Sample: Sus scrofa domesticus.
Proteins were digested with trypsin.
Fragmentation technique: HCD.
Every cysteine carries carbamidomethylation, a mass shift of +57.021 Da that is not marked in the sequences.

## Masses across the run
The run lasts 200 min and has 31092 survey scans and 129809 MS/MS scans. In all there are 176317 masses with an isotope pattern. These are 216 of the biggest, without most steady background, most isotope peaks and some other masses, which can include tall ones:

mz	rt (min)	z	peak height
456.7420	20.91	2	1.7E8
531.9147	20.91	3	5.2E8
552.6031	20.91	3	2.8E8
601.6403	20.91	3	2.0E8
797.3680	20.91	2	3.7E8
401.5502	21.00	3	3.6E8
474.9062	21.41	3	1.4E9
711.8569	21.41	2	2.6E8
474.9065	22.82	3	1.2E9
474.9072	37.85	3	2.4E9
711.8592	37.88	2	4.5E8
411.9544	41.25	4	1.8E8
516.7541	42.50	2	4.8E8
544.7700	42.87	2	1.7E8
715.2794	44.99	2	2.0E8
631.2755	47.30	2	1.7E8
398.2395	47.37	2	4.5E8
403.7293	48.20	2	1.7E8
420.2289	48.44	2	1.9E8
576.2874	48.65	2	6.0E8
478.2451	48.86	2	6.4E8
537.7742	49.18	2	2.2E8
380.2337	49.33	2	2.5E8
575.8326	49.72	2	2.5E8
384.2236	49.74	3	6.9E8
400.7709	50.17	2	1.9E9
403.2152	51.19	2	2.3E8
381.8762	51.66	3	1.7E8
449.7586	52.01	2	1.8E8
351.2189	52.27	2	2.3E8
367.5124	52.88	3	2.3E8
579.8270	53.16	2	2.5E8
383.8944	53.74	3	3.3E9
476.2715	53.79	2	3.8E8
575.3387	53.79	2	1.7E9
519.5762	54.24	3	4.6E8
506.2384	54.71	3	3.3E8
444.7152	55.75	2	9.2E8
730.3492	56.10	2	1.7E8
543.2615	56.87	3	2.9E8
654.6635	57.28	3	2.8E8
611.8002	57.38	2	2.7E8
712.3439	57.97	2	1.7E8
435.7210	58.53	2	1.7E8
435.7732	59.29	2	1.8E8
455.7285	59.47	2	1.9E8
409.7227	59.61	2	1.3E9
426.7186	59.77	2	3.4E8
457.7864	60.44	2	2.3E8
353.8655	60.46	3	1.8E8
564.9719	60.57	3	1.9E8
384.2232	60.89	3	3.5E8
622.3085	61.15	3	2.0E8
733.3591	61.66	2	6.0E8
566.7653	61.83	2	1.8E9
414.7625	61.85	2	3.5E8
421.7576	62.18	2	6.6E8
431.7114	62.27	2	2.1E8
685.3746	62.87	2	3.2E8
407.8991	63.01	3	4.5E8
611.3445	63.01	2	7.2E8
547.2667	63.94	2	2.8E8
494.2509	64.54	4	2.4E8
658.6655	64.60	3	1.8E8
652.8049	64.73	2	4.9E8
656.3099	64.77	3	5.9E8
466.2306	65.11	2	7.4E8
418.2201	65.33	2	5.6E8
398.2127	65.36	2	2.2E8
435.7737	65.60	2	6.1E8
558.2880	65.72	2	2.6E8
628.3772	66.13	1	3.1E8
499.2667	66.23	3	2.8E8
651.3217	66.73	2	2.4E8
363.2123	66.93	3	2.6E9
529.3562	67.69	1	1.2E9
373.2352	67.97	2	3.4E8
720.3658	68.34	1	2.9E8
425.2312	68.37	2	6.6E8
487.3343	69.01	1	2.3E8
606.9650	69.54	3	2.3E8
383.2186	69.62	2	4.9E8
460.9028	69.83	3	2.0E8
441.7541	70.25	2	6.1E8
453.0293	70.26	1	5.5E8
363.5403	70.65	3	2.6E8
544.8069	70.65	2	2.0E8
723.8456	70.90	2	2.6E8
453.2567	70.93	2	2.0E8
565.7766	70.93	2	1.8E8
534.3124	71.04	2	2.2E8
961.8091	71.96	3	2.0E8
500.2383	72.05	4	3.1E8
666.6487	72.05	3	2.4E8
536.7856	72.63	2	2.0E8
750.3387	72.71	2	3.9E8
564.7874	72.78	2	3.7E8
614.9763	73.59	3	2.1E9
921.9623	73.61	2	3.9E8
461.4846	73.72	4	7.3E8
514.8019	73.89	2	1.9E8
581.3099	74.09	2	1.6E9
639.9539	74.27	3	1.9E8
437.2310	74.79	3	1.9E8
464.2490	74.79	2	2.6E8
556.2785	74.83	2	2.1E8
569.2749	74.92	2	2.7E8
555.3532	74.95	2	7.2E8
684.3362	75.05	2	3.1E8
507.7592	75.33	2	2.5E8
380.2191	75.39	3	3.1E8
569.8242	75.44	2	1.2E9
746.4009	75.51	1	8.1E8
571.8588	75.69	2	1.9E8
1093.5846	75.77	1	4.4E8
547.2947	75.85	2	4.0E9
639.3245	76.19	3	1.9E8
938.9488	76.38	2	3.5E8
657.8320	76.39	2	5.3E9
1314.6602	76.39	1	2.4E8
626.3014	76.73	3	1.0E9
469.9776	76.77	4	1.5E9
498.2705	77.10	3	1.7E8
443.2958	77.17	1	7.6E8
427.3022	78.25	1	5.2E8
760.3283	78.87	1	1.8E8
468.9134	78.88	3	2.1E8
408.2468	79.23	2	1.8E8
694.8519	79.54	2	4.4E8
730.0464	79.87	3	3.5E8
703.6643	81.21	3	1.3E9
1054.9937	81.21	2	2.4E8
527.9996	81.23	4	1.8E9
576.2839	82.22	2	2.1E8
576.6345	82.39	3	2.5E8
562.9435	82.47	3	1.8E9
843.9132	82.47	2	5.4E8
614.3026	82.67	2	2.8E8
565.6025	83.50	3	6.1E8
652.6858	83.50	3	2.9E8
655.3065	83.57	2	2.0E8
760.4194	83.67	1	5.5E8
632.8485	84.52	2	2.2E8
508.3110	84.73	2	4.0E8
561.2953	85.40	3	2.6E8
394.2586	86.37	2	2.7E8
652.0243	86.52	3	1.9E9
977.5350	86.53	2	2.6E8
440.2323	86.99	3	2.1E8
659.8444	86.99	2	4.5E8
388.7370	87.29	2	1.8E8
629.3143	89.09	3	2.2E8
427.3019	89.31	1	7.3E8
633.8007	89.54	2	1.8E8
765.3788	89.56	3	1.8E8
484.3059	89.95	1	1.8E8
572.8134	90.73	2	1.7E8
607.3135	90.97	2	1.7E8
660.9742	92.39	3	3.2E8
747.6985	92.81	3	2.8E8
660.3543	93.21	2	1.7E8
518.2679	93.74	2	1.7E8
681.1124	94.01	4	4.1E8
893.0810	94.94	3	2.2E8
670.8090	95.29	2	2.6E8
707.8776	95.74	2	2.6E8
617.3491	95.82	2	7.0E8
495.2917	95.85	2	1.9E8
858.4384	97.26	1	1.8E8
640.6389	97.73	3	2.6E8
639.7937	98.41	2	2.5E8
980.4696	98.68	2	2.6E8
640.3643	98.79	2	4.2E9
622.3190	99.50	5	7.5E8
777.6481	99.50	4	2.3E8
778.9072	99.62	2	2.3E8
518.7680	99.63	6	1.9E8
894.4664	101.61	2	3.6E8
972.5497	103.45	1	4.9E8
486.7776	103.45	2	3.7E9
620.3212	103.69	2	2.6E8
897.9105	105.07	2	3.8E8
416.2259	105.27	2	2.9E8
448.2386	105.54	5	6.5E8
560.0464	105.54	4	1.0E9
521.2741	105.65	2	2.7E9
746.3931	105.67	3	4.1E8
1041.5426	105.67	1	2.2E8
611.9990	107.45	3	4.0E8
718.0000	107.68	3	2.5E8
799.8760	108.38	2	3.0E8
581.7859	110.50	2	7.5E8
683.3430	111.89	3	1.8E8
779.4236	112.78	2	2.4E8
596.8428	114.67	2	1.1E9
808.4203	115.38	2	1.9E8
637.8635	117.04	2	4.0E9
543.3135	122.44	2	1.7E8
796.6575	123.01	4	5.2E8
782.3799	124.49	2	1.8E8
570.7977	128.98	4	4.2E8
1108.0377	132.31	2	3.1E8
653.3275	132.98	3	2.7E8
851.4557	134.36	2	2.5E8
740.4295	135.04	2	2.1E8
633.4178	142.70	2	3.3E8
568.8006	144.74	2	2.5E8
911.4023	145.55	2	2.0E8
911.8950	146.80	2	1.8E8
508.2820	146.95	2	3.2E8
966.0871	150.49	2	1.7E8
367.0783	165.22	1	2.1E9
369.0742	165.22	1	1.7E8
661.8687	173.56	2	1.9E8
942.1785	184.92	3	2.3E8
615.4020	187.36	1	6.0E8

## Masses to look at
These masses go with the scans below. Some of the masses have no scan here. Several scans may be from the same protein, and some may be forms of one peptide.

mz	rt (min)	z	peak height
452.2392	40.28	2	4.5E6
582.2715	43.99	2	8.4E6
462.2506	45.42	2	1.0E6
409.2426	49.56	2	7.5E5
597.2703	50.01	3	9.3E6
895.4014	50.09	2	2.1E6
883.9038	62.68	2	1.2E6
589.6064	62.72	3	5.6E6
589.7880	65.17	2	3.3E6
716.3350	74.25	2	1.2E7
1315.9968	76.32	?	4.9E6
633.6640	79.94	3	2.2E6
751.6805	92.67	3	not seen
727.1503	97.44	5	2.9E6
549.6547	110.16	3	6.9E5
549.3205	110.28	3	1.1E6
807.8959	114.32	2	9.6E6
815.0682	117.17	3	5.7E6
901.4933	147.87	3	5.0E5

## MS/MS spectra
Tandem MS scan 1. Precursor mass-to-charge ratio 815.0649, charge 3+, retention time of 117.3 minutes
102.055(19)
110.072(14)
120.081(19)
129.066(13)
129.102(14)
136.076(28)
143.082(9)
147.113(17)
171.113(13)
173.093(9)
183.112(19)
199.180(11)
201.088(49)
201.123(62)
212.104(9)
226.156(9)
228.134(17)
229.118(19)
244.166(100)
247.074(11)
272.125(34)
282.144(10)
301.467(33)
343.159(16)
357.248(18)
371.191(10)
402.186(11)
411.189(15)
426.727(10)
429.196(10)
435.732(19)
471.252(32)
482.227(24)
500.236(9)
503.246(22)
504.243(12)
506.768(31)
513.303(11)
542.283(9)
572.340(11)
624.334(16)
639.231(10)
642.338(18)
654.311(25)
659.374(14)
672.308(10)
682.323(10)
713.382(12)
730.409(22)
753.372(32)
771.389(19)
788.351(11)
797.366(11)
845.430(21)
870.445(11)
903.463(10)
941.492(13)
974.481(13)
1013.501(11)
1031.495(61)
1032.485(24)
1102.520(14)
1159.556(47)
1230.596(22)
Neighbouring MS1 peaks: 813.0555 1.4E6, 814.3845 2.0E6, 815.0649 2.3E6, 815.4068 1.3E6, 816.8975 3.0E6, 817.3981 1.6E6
Ions assigned:
m/z 102.055: a_1
m/z 129.066: internal AG
m/z 129.102: y_1-H2O
m/z 143.082: internal AA
m/z 147.113: y_1
m/z 171.113: internal VA
m/z 173.093: internal AT
m/z 201.088: internal AE
m/z 201.123: a_2
m/z 226.156: y_2-H2O
m/z 229.118: b_2
m/z 244.166: y_2
m/z 272.125: internal AEA
m/z 282.144: b_3-H2O
m/z 343.159: internal AEAA
m/z 357.248: y_3
m/z 371.191: internal VAEA
m/z 411.189: b_4-H2O
m/z 429.196: b_4
m/z 482.227: b_5-H2O
m/z 500.236: b_5
m/z 572.340: y_5
m/z 642.338: y_6-NH3
m/z 654.311: b_7-H2O
m/z 659.374: y_6
m/z 672.308: b_7
m/z 713.382: y_7-NH3
m/z 730.409: y_7
m/z 753.372: b_8-H2O
m/z 771.389: b_8
m/z 845.430: y_8
m/z 870.445: b_9
m/z 941.492: b_10
m/z 974.481: y_9
m/z 1013.501: y_10-H2O
m/z 1031.495: y_10
m/z 1102.520: y_11
m/z 1159.556: y_12
m/z 1230.596: y_13
Potential peptides: {"EVAEAATVVAAAEAGAGEDASSQLPK as its M+1 isotope": 0.90}

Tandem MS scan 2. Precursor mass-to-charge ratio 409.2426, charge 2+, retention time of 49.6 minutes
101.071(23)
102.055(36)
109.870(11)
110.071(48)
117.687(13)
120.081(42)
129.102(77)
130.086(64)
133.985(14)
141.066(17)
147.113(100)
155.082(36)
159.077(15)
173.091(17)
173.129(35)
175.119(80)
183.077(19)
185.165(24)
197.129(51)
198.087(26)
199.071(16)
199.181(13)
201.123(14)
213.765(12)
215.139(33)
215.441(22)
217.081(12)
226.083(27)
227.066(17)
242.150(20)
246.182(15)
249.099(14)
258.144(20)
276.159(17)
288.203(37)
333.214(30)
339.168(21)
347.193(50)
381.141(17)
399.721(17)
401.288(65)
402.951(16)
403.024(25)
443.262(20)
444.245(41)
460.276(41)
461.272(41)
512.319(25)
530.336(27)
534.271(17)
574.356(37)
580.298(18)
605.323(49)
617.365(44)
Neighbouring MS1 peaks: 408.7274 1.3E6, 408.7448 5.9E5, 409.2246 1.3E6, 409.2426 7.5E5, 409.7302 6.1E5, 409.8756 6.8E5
Ions assigned:
m/z 102.055: E immonium
m/z 173.129: a_2
m/z 175.119: y_1
m/z 201.123: b_2
m/z 288.203: y_2
m/z 401.288: y_3
m/z 512.319: y_4-H2O
m/z 530.336: y_4
m/z 617.365: y_5
Potential peptides: {"VTSELLR": 0.65, "TVSELLR": 0.05, "TVSEILR": 0.05}

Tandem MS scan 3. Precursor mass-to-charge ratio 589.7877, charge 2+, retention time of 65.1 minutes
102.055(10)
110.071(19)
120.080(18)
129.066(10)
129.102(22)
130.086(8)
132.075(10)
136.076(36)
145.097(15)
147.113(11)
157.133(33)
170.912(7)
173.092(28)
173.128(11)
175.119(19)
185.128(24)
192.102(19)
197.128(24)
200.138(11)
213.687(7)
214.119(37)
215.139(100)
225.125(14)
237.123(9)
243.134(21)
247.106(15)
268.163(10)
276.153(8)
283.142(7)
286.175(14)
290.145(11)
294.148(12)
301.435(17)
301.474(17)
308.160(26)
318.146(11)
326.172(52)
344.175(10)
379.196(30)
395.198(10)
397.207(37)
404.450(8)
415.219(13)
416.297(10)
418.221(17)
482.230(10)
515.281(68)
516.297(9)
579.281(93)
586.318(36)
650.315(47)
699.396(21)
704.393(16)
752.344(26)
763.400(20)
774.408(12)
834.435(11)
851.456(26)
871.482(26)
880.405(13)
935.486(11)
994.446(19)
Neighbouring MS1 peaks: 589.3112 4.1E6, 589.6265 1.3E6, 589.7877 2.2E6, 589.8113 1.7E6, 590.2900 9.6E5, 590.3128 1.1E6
Ions assigned:
m/z 136.076: Y immonium
m/z 157.133: a_2
m/z 175.119: y_1
m/z 185.128: b_2
m/z 344.175: y_2-NH3
m/z 418.221: y_3
m/z 752.344: y_6
m/z 880.405: y_7
m/z 994.446: y_8
Potential peptides: {"AINQGNYGWR": 0.90}
Apparently also in the isolation window: EITALAPSTM[+15.9949]K [z=2] - y_1 147.113, b_2 243.134, y_2 294.148, y_3 395.198, b_4 415.219, y_4 482.230, y_5 579.281, y_6 650.315, y_7 763.400, y_8 834.435, y_9 935.486

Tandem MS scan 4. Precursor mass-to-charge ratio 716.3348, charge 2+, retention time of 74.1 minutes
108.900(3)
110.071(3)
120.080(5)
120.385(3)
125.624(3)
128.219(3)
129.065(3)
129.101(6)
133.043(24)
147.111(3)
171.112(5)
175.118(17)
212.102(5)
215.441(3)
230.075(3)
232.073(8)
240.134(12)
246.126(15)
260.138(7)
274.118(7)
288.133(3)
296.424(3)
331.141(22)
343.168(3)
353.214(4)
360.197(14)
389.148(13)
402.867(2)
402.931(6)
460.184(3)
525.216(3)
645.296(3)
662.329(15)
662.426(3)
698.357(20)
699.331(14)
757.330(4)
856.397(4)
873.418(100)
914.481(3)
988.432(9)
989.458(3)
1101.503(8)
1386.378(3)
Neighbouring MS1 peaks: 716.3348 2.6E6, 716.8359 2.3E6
Ions assigned:
m/z 120.080: F immonium
m/z 133.043: C(cam) immonium
m/z 171.112: b_2
m/z 175.118: y_1
m/z 212.102: internal PN
m/z 232.073: internal AC
m/z 246.126: internal CI-CO
m/z 274.118: internal CI
m/z 331.141: b_3
m/z 389.148: internal CID
m/z 460.184: internal ACID
m/z 645.296: y_5-NH3
m/z 662.329: y_5
m/z 856.397: y_7-NH3
m/z 873.418: y_7
Potential peptides: {"VACIDPNPNFER": 0.99}

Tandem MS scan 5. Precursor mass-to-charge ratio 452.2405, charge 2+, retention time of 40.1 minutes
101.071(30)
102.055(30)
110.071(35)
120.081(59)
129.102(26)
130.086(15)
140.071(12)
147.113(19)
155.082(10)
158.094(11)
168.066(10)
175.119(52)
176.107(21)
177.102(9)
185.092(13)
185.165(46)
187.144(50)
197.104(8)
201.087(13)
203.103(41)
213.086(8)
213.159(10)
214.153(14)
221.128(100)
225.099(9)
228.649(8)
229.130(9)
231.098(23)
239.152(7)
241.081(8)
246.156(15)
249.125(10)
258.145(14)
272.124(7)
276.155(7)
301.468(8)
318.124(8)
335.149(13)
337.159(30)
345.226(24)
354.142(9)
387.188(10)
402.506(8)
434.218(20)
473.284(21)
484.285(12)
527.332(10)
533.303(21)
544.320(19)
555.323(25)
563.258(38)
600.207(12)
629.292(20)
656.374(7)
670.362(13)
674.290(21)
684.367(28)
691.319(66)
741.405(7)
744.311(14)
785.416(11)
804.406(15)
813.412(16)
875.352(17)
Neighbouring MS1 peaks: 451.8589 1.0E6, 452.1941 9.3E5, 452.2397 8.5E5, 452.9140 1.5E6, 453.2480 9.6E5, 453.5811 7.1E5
Ions assigned:
m/z 101.071: Q immonium
m/z 102.055: E immonium
m/z 158.094: y_1-NH3
m/z 175.119: y_1
m/z 185.165: a_2
m/z 213.159: b_2
m/z 318.124: y_2-NH3
m/z 335.149: y_2
m/z 337.159: y_5-H2O 2+
m/z 434.218: y_3
m/z 563.258: y_4
m/z 674.290: y_5-NH3
m/z 691.319: y_5
m/z 804.406: y_6
Potential peptides: {"VLQEVCR": 0.99}

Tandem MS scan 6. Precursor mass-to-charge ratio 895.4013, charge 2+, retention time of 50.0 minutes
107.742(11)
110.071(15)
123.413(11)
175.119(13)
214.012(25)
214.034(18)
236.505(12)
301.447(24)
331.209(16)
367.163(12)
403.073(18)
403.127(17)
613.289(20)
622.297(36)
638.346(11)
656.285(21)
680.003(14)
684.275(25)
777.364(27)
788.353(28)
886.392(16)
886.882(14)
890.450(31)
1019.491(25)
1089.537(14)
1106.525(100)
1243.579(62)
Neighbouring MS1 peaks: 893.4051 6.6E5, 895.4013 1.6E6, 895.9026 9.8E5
Ions assigned:
m/z 110.071: H immonium
m/z 175.119: y_1
m/z 331.209: y_3
m/z 613.289: y_11-H2O 2+
m/z 622.297: y_11 2+
m/z 656.285: a_6
m/z 684.275: b_6
m/z 777.364: y_7
m/z 788.353: y_14 2+
m/z 886.392: precursor-H2O 2+
m/z 886.882: precursor-NH3 2+
m/z 890.450: y_8
m/z 1019.491: y_9
m/z 1106.525: y_10
m/z 1243.579: y_11
Potential peptides: {"VDCTAHSELCSAQGVR": 0.99}

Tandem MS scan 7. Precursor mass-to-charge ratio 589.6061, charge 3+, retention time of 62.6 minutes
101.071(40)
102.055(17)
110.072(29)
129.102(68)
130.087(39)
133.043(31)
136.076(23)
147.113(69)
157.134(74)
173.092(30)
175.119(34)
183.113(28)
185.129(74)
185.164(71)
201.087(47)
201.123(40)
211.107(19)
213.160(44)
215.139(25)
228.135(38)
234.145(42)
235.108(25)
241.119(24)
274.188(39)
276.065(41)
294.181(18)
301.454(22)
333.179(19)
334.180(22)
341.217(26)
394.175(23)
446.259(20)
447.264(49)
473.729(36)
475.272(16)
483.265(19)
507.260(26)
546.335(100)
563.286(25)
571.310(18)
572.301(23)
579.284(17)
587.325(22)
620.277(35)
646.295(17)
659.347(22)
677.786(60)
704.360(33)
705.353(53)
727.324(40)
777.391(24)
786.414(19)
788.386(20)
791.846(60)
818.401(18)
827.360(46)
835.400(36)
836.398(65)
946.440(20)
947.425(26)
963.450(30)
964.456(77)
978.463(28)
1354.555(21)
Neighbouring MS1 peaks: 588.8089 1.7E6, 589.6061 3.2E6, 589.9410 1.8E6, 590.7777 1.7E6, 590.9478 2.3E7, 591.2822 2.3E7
Ions assigned:
m/z 102.055: E immonium
m/z 129.102: y_1-H2O
m/z 130.087: y_1-NH3
m/z 133.043: C(cam) immonium
m/z 147.113: y_1
m/z 157.134: a_2
m/z 185.129: b_2
m/z 234.145: y_2
m/z 394.175: y_3
m/z 507.260: y_4
m/z 620.277: y_10 2+
m/z 677.786: y_11 2+
m/z 727.324: y_12 2+
m/z 791.846: y_13 2+
m/z 827.360: y_14 2+
m/z 978.463: y_8
Potential peptides: {"IAEVDCTAERDLCSK": 0.99}
Apparently also in the isolation window: IVQMTEAEVR [z=2] - y_1 175.119, b_2 213.160, y_2 274.188, b_3 341.217, y_6 704.360, y_7 835.400, y_8 963.450

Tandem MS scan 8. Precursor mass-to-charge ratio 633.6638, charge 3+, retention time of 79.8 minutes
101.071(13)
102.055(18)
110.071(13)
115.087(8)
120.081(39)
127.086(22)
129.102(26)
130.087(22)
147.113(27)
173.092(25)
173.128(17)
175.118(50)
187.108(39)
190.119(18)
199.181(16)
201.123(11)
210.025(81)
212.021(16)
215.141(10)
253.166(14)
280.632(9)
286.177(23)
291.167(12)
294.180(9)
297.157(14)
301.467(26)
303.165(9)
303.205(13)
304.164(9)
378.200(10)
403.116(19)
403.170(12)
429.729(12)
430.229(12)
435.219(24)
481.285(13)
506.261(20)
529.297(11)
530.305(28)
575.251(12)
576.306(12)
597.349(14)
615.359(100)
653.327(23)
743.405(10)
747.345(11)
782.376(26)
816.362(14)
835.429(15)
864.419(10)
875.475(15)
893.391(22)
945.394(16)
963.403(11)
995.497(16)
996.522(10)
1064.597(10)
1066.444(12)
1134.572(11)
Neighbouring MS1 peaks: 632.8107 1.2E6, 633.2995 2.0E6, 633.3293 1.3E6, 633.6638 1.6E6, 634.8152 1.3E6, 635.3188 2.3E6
Ions assigned:
m/z 101.071: Q immonium
m/z 102.055: E immonium
m/z 120.081: F immonium
m/z 129.102: y_1-H2O
m/z 130.087: y_1-NH3
m/z 147.113: y_1
m/z 187.108: y_2-NH3
m/z 291.167: y_3
m/z 378.200: y_4
m/z 429.729: b_7-NH3 2+
m/z 430.229: b_7-NH3 2+ isotope
m/z 435.219: y_5
m/z 506.261: y_6
m/z 653.327: y_7
m/z 782.376: y_8
m/z 875.475: b_7
Potential peptides: {"KRELFSNLQEFAGSSGK as its M+1 isotope": 0.99}

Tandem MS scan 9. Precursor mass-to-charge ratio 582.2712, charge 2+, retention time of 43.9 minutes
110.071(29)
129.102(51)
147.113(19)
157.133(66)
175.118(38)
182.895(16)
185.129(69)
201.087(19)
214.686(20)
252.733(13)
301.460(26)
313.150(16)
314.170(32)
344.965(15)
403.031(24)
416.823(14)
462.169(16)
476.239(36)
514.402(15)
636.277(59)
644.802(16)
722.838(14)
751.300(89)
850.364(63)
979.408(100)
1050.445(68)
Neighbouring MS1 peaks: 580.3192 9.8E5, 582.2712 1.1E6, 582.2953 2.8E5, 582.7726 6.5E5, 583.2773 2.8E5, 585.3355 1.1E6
Ions assigned:
m/z 157.133: a_2
m/z 175.118: y_1
m/z 185.129: b_2
m/z 201.087: internal AE
m/z 314.170: b_3
m/z 476.239: y_4
m/z 636.277: y_5
m/z 751.300: y_6
m/z 850.364: y_7
m/z 979.408: y_8
m/z 1050.445: y_9
Potential peptides: {"IAEVDCTAER": 0.99}

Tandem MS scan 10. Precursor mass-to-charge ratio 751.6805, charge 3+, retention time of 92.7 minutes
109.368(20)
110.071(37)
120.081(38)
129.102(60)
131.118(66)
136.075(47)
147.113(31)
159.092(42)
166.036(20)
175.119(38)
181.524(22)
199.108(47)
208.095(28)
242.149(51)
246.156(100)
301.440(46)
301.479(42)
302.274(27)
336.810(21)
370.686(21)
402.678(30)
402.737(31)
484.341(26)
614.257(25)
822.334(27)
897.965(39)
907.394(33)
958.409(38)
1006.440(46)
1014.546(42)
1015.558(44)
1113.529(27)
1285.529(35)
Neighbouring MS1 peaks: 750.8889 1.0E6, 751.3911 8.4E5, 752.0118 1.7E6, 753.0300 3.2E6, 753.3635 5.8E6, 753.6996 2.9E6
Ions assigned:
m/z 136.075: Y immonium
m/z 159.092: W immonium
m/z 175.119: y_1
m/z 242.149: b_2
m/z 246.156: y_2
m/z 614.257: internal PTWND
m/z 822.334: y_7
m/z 907.394: y_15 2+
m/z 1006.440: y_17 2+
m/z 1285.529: y_11
Potential peptides: {"LQPTWNDLGDKYNSMEDAR": 0.90}

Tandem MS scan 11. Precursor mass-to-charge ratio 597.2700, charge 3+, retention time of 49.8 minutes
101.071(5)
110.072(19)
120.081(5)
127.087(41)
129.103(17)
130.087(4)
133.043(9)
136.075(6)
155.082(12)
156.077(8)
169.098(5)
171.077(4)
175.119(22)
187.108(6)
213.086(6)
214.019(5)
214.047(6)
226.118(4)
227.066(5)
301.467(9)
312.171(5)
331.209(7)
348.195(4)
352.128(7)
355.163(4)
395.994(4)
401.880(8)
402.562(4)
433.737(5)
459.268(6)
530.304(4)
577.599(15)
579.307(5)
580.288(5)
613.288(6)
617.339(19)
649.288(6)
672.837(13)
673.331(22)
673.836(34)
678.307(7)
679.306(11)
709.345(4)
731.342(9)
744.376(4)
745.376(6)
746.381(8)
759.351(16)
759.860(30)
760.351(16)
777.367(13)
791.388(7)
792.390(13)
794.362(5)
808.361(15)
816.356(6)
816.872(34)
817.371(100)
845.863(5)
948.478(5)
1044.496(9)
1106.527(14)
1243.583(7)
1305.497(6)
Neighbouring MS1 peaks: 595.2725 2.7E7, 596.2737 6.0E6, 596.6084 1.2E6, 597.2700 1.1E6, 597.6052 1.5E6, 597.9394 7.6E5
The same neutral mass as scan 6, at another charge and at about the same time. Shared peaks include that scan's y_1, y_3, y_7, y_10 and y_11.
Ions assigned:
m/z 101.071: Q immonium
m/z 110.072: H immonium
m/z 133.043: C(cam) immonium
m/z 175.119: y_1
m/z 187.108: a_2
m/z 331.209: y_3
m/z 459.268: y_4
m/z 530.304: y_5
m/z 613.288: y_11-H2O 2+
m/z 617.339: y_6
m/z 759.351: y_7-H2O
m/z 777.367: y_7
m/z 845.863: y_15 2+
m/z 1106.527: y_10
m/z 1243.583: y_11
Potential peptides: {"VDCTAHSELCSAQGVR": 0.99}

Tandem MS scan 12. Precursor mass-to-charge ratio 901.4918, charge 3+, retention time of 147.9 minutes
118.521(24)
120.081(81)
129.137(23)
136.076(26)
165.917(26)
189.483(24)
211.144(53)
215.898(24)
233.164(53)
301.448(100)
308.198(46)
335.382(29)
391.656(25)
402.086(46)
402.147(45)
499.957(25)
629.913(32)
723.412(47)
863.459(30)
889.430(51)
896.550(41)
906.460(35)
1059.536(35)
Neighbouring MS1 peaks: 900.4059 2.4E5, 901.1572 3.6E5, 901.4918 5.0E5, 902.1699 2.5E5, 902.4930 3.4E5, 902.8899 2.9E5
Ions assigned:
m/z 211.144: b_2
m/z 308.198: b_3
m/z 863.459: y_26 3+
m/z 889.430: y_8
m/z 1059.536: y_10
Potential peptides: {"LPPLPITPGMEGAGVVIAVGEGVEDRK as its M+1 isotope": 0.60}

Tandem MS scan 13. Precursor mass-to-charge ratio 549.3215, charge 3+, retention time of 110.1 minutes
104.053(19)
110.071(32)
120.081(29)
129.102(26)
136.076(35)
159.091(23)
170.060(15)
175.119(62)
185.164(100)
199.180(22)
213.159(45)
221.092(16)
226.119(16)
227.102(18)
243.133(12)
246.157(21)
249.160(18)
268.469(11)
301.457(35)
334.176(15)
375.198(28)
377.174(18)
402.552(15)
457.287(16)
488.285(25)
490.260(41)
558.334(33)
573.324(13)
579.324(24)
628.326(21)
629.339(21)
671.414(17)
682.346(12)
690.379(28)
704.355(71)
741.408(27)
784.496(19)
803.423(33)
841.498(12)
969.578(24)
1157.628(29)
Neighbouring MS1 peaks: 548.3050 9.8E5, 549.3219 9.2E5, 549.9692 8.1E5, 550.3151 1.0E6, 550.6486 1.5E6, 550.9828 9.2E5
Ions assigned:
m/z 104.053: M immonium
m/z 136.076: Y immonium
m/z 175.119: y_1
m/z 185.164: a_2
m/z 213.159: b_2
m/z 334.176: internal IYG
m/z 457.287: y_4
m/z 558.334: y_5
m/z 579.324: y_11 2+
m/z 671.414: y_6
m/z 784.496: y_7
m/z 969.578: y_9
m/z 1157.628: y_11
Potential peptides: {"VIIYGMANLLTGPKR": 0.99}

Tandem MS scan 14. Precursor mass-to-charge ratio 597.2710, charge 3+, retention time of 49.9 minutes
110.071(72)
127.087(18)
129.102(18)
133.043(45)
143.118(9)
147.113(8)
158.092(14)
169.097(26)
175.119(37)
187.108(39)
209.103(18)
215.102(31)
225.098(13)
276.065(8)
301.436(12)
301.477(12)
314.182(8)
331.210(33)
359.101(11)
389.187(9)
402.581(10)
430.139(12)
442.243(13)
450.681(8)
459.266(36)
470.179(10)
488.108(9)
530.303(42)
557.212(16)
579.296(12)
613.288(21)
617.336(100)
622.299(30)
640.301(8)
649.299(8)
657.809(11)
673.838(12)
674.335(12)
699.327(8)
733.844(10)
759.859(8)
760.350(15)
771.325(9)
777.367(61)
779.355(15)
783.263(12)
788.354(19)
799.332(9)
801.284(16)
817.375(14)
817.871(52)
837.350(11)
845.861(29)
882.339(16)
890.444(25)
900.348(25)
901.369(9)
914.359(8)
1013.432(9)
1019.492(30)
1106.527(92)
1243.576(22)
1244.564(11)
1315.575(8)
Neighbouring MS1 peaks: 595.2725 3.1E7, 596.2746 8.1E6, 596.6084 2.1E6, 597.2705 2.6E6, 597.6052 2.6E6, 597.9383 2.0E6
Same precursor as scan 11 and at about the same time. Shared peaks include that scan's y_3, y_4, y_5, y_6, y_7, y_10, y_11 and y_15 2+.
Ions assigned:
m/z 110.071: H immonium
m/z 133.043: C(cam) immonium
m/z 158.092: y_1-NH3
m/z 175.119: y_1
m/z 187.108: a_2
m/z 209.103: internal AH
m/z 215.102: b_2
m/z 225.098: internal HS
m/z 276.065: internal DC
m/z 314.182: y_3-NH3
m/z 331.210: y_3
m/z 389.187: y_7 2+
m/z 442.243: y_4-NH3
m/z 450.681: b_8 2+
m/z 459.266: y_4
m/z 470.179: internal CTAH
m/z 530.303: y_5
m/z 613.288: y_11-H2O 2+
m/z 617.336: y_6
m/z 622.299: y_11 2+
m/z 649.299: y_12-NH3 2+
m/z 657.809: y_12 2+
m/z 699.327: y_13-H2O 2+
m/z 760.350: y_7-NH3
m/z 777.367: y_7
m/z 779.355: y_14-H2O 2+
m/z 788.354: y_14 2+
m/z 799.332: b_15-H2O 2+
m/z 837.350: y_15-NH3 2+
m/z 845.861: y_15 2+
m/z 882.339: b_8-H2O
m/z 890.444: y_8
m/z 900.348: b_8
m/z 1013.432: b_9
m/z 1019.492: y_9
m/z 1106.527: y_10
m/z 1243.576: y_11
Potential peptides: {"VDCTAHSELCSAQGVR": 0.99}

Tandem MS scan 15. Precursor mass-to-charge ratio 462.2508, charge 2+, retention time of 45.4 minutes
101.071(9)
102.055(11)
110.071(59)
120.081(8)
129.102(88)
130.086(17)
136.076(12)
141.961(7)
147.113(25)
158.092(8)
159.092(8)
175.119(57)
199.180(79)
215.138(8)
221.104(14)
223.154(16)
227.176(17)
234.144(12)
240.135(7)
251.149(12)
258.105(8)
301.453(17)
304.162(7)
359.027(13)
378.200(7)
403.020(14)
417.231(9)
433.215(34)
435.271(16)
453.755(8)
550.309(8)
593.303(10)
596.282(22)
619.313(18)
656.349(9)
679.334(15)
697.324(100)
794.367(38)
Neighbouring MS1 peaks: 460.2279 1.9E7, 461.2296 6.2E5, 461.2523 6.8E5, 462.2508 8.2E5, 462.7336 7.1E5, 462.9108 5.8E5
Ions assigned:
m/z 136.076: Y immonium
m/z 158.092: y_1-NH3
m/z 175.119: y_1
m/z 199.180: a_2
m/z 227.176: b_2
m/z 378.200: internal ITY
m/z 433.215: y_4
m/z 596.282: y_5
m/z 697.324: y_6
Potential peptides: {"LITYGSNR": 0.75}

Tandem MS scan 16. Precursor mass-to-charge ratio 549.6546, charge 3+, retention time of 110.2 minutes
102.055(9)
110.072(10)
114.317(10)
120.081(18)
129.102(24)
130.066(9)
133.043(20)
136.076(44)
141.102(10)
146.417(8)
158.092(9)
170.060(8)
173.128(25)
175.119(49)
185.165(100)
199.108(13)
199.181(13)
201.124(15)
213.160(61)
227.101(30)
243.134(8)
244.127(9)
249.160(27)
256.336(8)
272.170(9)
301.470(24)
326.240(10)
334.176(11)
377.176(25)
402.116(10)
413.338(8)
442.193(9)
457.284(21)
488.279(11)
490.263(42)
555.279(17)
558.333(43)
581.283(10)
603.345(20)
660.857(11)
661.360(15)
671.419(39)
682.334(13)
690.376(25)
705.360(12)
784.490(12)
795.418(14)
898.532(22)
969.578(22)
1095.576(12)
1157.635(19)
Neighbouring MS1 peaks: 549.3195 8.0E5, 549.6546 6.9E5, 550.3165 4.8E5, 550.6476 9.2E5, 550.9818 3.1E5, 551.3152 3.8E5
Ions assigned:
m/z 136.076: Y immonium
m/z 158.092: y_1-NH3
m/z 175.119: y_1
m/z 185.165: a_2
m/z 213.160: b_2
m/z 326.240: b_3
m/z 334.176: internal IYG
m/z 457.284: y_4
m/z 558.333: y_5
m/z 660.857: y_12 2+
m/z 661.360: y_12 2+ isotope
m/z 671.419: y_6
m/z 784.490: y_7
m/z 898.532: y_8
m/z 969.578: y_9
m/z 1157.635: y_11
Potential peptides: {"VIIYGMANLLTGPKR as its M+1 isotope": 0.99}

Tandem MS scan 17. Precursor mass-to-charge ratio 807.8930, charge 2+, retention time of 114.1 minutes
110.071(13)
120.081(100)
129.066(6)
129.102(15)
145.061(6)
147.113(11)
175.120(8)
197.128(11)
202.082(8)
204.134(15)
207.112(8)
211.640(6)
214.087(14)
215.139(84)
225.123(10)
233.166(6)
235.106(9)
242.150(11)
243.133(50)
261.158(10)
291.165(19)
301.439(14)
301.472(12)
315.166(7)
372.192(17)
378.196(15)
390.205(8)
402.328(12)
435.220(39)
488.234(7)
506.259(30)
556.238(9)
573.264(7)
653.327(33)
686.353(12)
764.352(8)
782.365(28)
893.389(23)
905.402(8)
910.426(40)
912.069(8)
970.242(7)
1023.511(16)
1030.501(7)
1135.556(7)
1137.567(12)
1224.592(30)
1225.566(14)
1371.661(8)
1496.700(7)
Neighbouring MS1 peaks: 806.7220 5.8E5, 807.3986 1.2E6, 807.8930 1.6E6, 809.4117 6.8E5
Ions assigned:
m/z 120.081: F immonium
m/z 129.066: internal AG
m/z 129.102: y_1-H2O
m/z 145.061: internal GS
m/z 147.113: y_1
m/z 202.082: internal SN
m/z 204.134: y_2
m/z 207.112: internal FS-CO
m/z 215.139: a_2
m/z 225.123: b_2-H2O
m/z 233.166: internal LF-CO
m/z 235.106: internal FS
m/z 242.150: internal LQ
m/z 243.133: b_2
m/z 261.158: internal LF
m/z 291.165: y_3
m/z 315.166: internal SNL
m/z 372.192: b_3-H2O
m/z 378.196: y_4
m/z 390.205: b_3
m/z 435.220: y_5
m/z 506.259: y_6
m/z 573.264: b_5-H2O
m/z 653.327: y_7
m/z 686.353: b_6-H2O
m/z 764.352: y_8-H2O
m/z 782.365: y_8
m/z 893.389: y_9-NH3
m/z 910.426: y_9
m/z 1023.511: y_10
m/z 1137.567: y_11
m/z 1224.592: y_12
m/z 1371.661: y_13
Potential peptides: {"ELFSNLQEFAGSSGK as its M+1 isotope": 0.99}

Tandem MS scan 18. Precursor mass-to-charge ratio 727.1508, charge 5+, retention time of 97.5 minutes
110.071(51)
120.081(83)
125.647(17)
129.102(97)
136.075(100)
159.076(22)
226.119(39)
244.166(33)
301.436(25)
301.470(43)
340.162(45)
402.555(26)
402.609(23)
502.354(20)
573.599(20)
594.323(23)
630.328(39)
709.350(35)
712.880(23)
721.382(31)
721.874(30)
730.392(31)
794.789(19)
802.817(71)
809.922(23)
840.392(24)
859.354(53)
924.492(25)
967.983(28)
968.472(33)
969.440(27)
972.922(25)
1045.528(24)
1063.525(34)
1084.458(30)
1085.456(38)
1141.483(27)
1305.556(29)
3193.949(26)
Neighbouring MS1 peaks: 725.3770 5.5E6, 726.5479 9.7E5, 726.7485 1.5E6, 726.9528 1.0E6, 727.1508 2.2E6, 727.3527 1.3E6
Ions assigned:
m/z 110.071: H immonium
m/z 340.162: internal PQN
m/z 630.328: b_12 2+
m/z 721.382: b_14-H2O 2+
m/z 730.392: b_14 2+
m/z 802.817: y_14 2+
m/z 859.354: y_15 2+
m/z 972.922: y_17 2+
m/z 1045.528: b_10-H2O
m/z 1063.525: b_10
m/z 1085.456: y_19 2+
m/z 1141.483: y_10
Potential peptides: {"VSIHSLGHMTPVLSPQNLLSCDTHNQQGCQGGR as its M+3 isotope": 0.60}

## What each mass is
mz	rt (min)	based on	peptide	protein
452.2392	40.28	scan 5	VLQEVCR	METTL7A
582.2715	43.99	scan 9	IAEVDCTAER	Thioredoxin domain-containing protein 5 (A0A8D1RMH6)
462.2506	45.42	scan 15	LITYGSNR (uncertain)	PCCA, if the peptide is right
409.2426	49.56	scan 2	VTSELLR (uncertain)	-
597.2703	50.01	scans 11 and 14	VDCTAHSELCSAQGVR	Thioredoxin domain-containing protein 5 (A0A8D1RMH6)
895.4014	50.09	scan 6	VDCTAHSELCSAQGVR	Thioredoxin domain-containing protein 5 (A0A8D1RMH6)
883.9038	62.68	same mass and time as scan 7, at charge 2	IAEVDCTAERDLCSK	Thioredoxin domain-containing protein 5 (A0A8D1RMH6)
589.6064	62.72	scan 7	IAEVDCTAERDLCSK	Thioredoxin domain-containing protein 5 (A0A8D1RMH6)
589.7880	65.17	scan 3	AINQGNYGWR	TINAGL1
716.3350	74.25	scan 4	VACIDPNPNFER	METTL7A
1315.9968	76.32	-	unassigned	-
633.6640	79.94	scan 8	KRELFSNLQEFAGSSGK as its M+1 isotope	METTL7A
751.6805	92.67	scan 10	LQPTWNDLGDKYNSMEDAR	Thioredoxin domain-containing protein 5 (A0A8D1RMH6)
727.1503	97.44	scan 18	VSIHSLGHMTPVLSPQNLLSCDTHNQQGCQGGR as its M+3 isotope (uncertain)	TINAGL1, if the peptide is right
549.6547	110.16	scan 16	VIIYGMANLLTGPKR as its M+1 isotope	VAT1
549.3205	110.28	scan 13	VIIYGMANLLTGPKR	VAT1
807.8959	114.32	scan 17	ELFSNLQEFAGSSGK as its M+1 isotope	METTL7A
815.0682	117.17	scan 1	EVAEAATVVAAAEAGAGEDASSQLPK as its M+1 isotope	VAT1
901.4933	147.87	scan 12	LPPLPITPGMEGAGVVIAVGEGVEDRK as its M+1 isotope (uncertain)	VAT1, if the peptide is right

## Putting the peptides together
- Scans 1, 13 and 16: 2 peptides of Synaptic vesicle membrane protein VAT-1 homolog (VAT1, A0A8D0YLH0). These scans cover residues 6-31 and 289-303 of its 400 residues. Scan 12 may belong here too.
- Scans 4, 5, 8 and 17: 4 peptides of Methyltransferase like 7A (METTL7A, A0A0B8RSL6). These scans cover residues 55-71, 94-105 and 156-162 of its 244 residues.
- Scans 6, 7, 9, 10, 11 and 14: 4 peptides of Thioredoxin domain-containing protein 5 (A0A8D1RMH6). These scans cover residues 113-131, 137-152 and 394-408 of its 450 residues.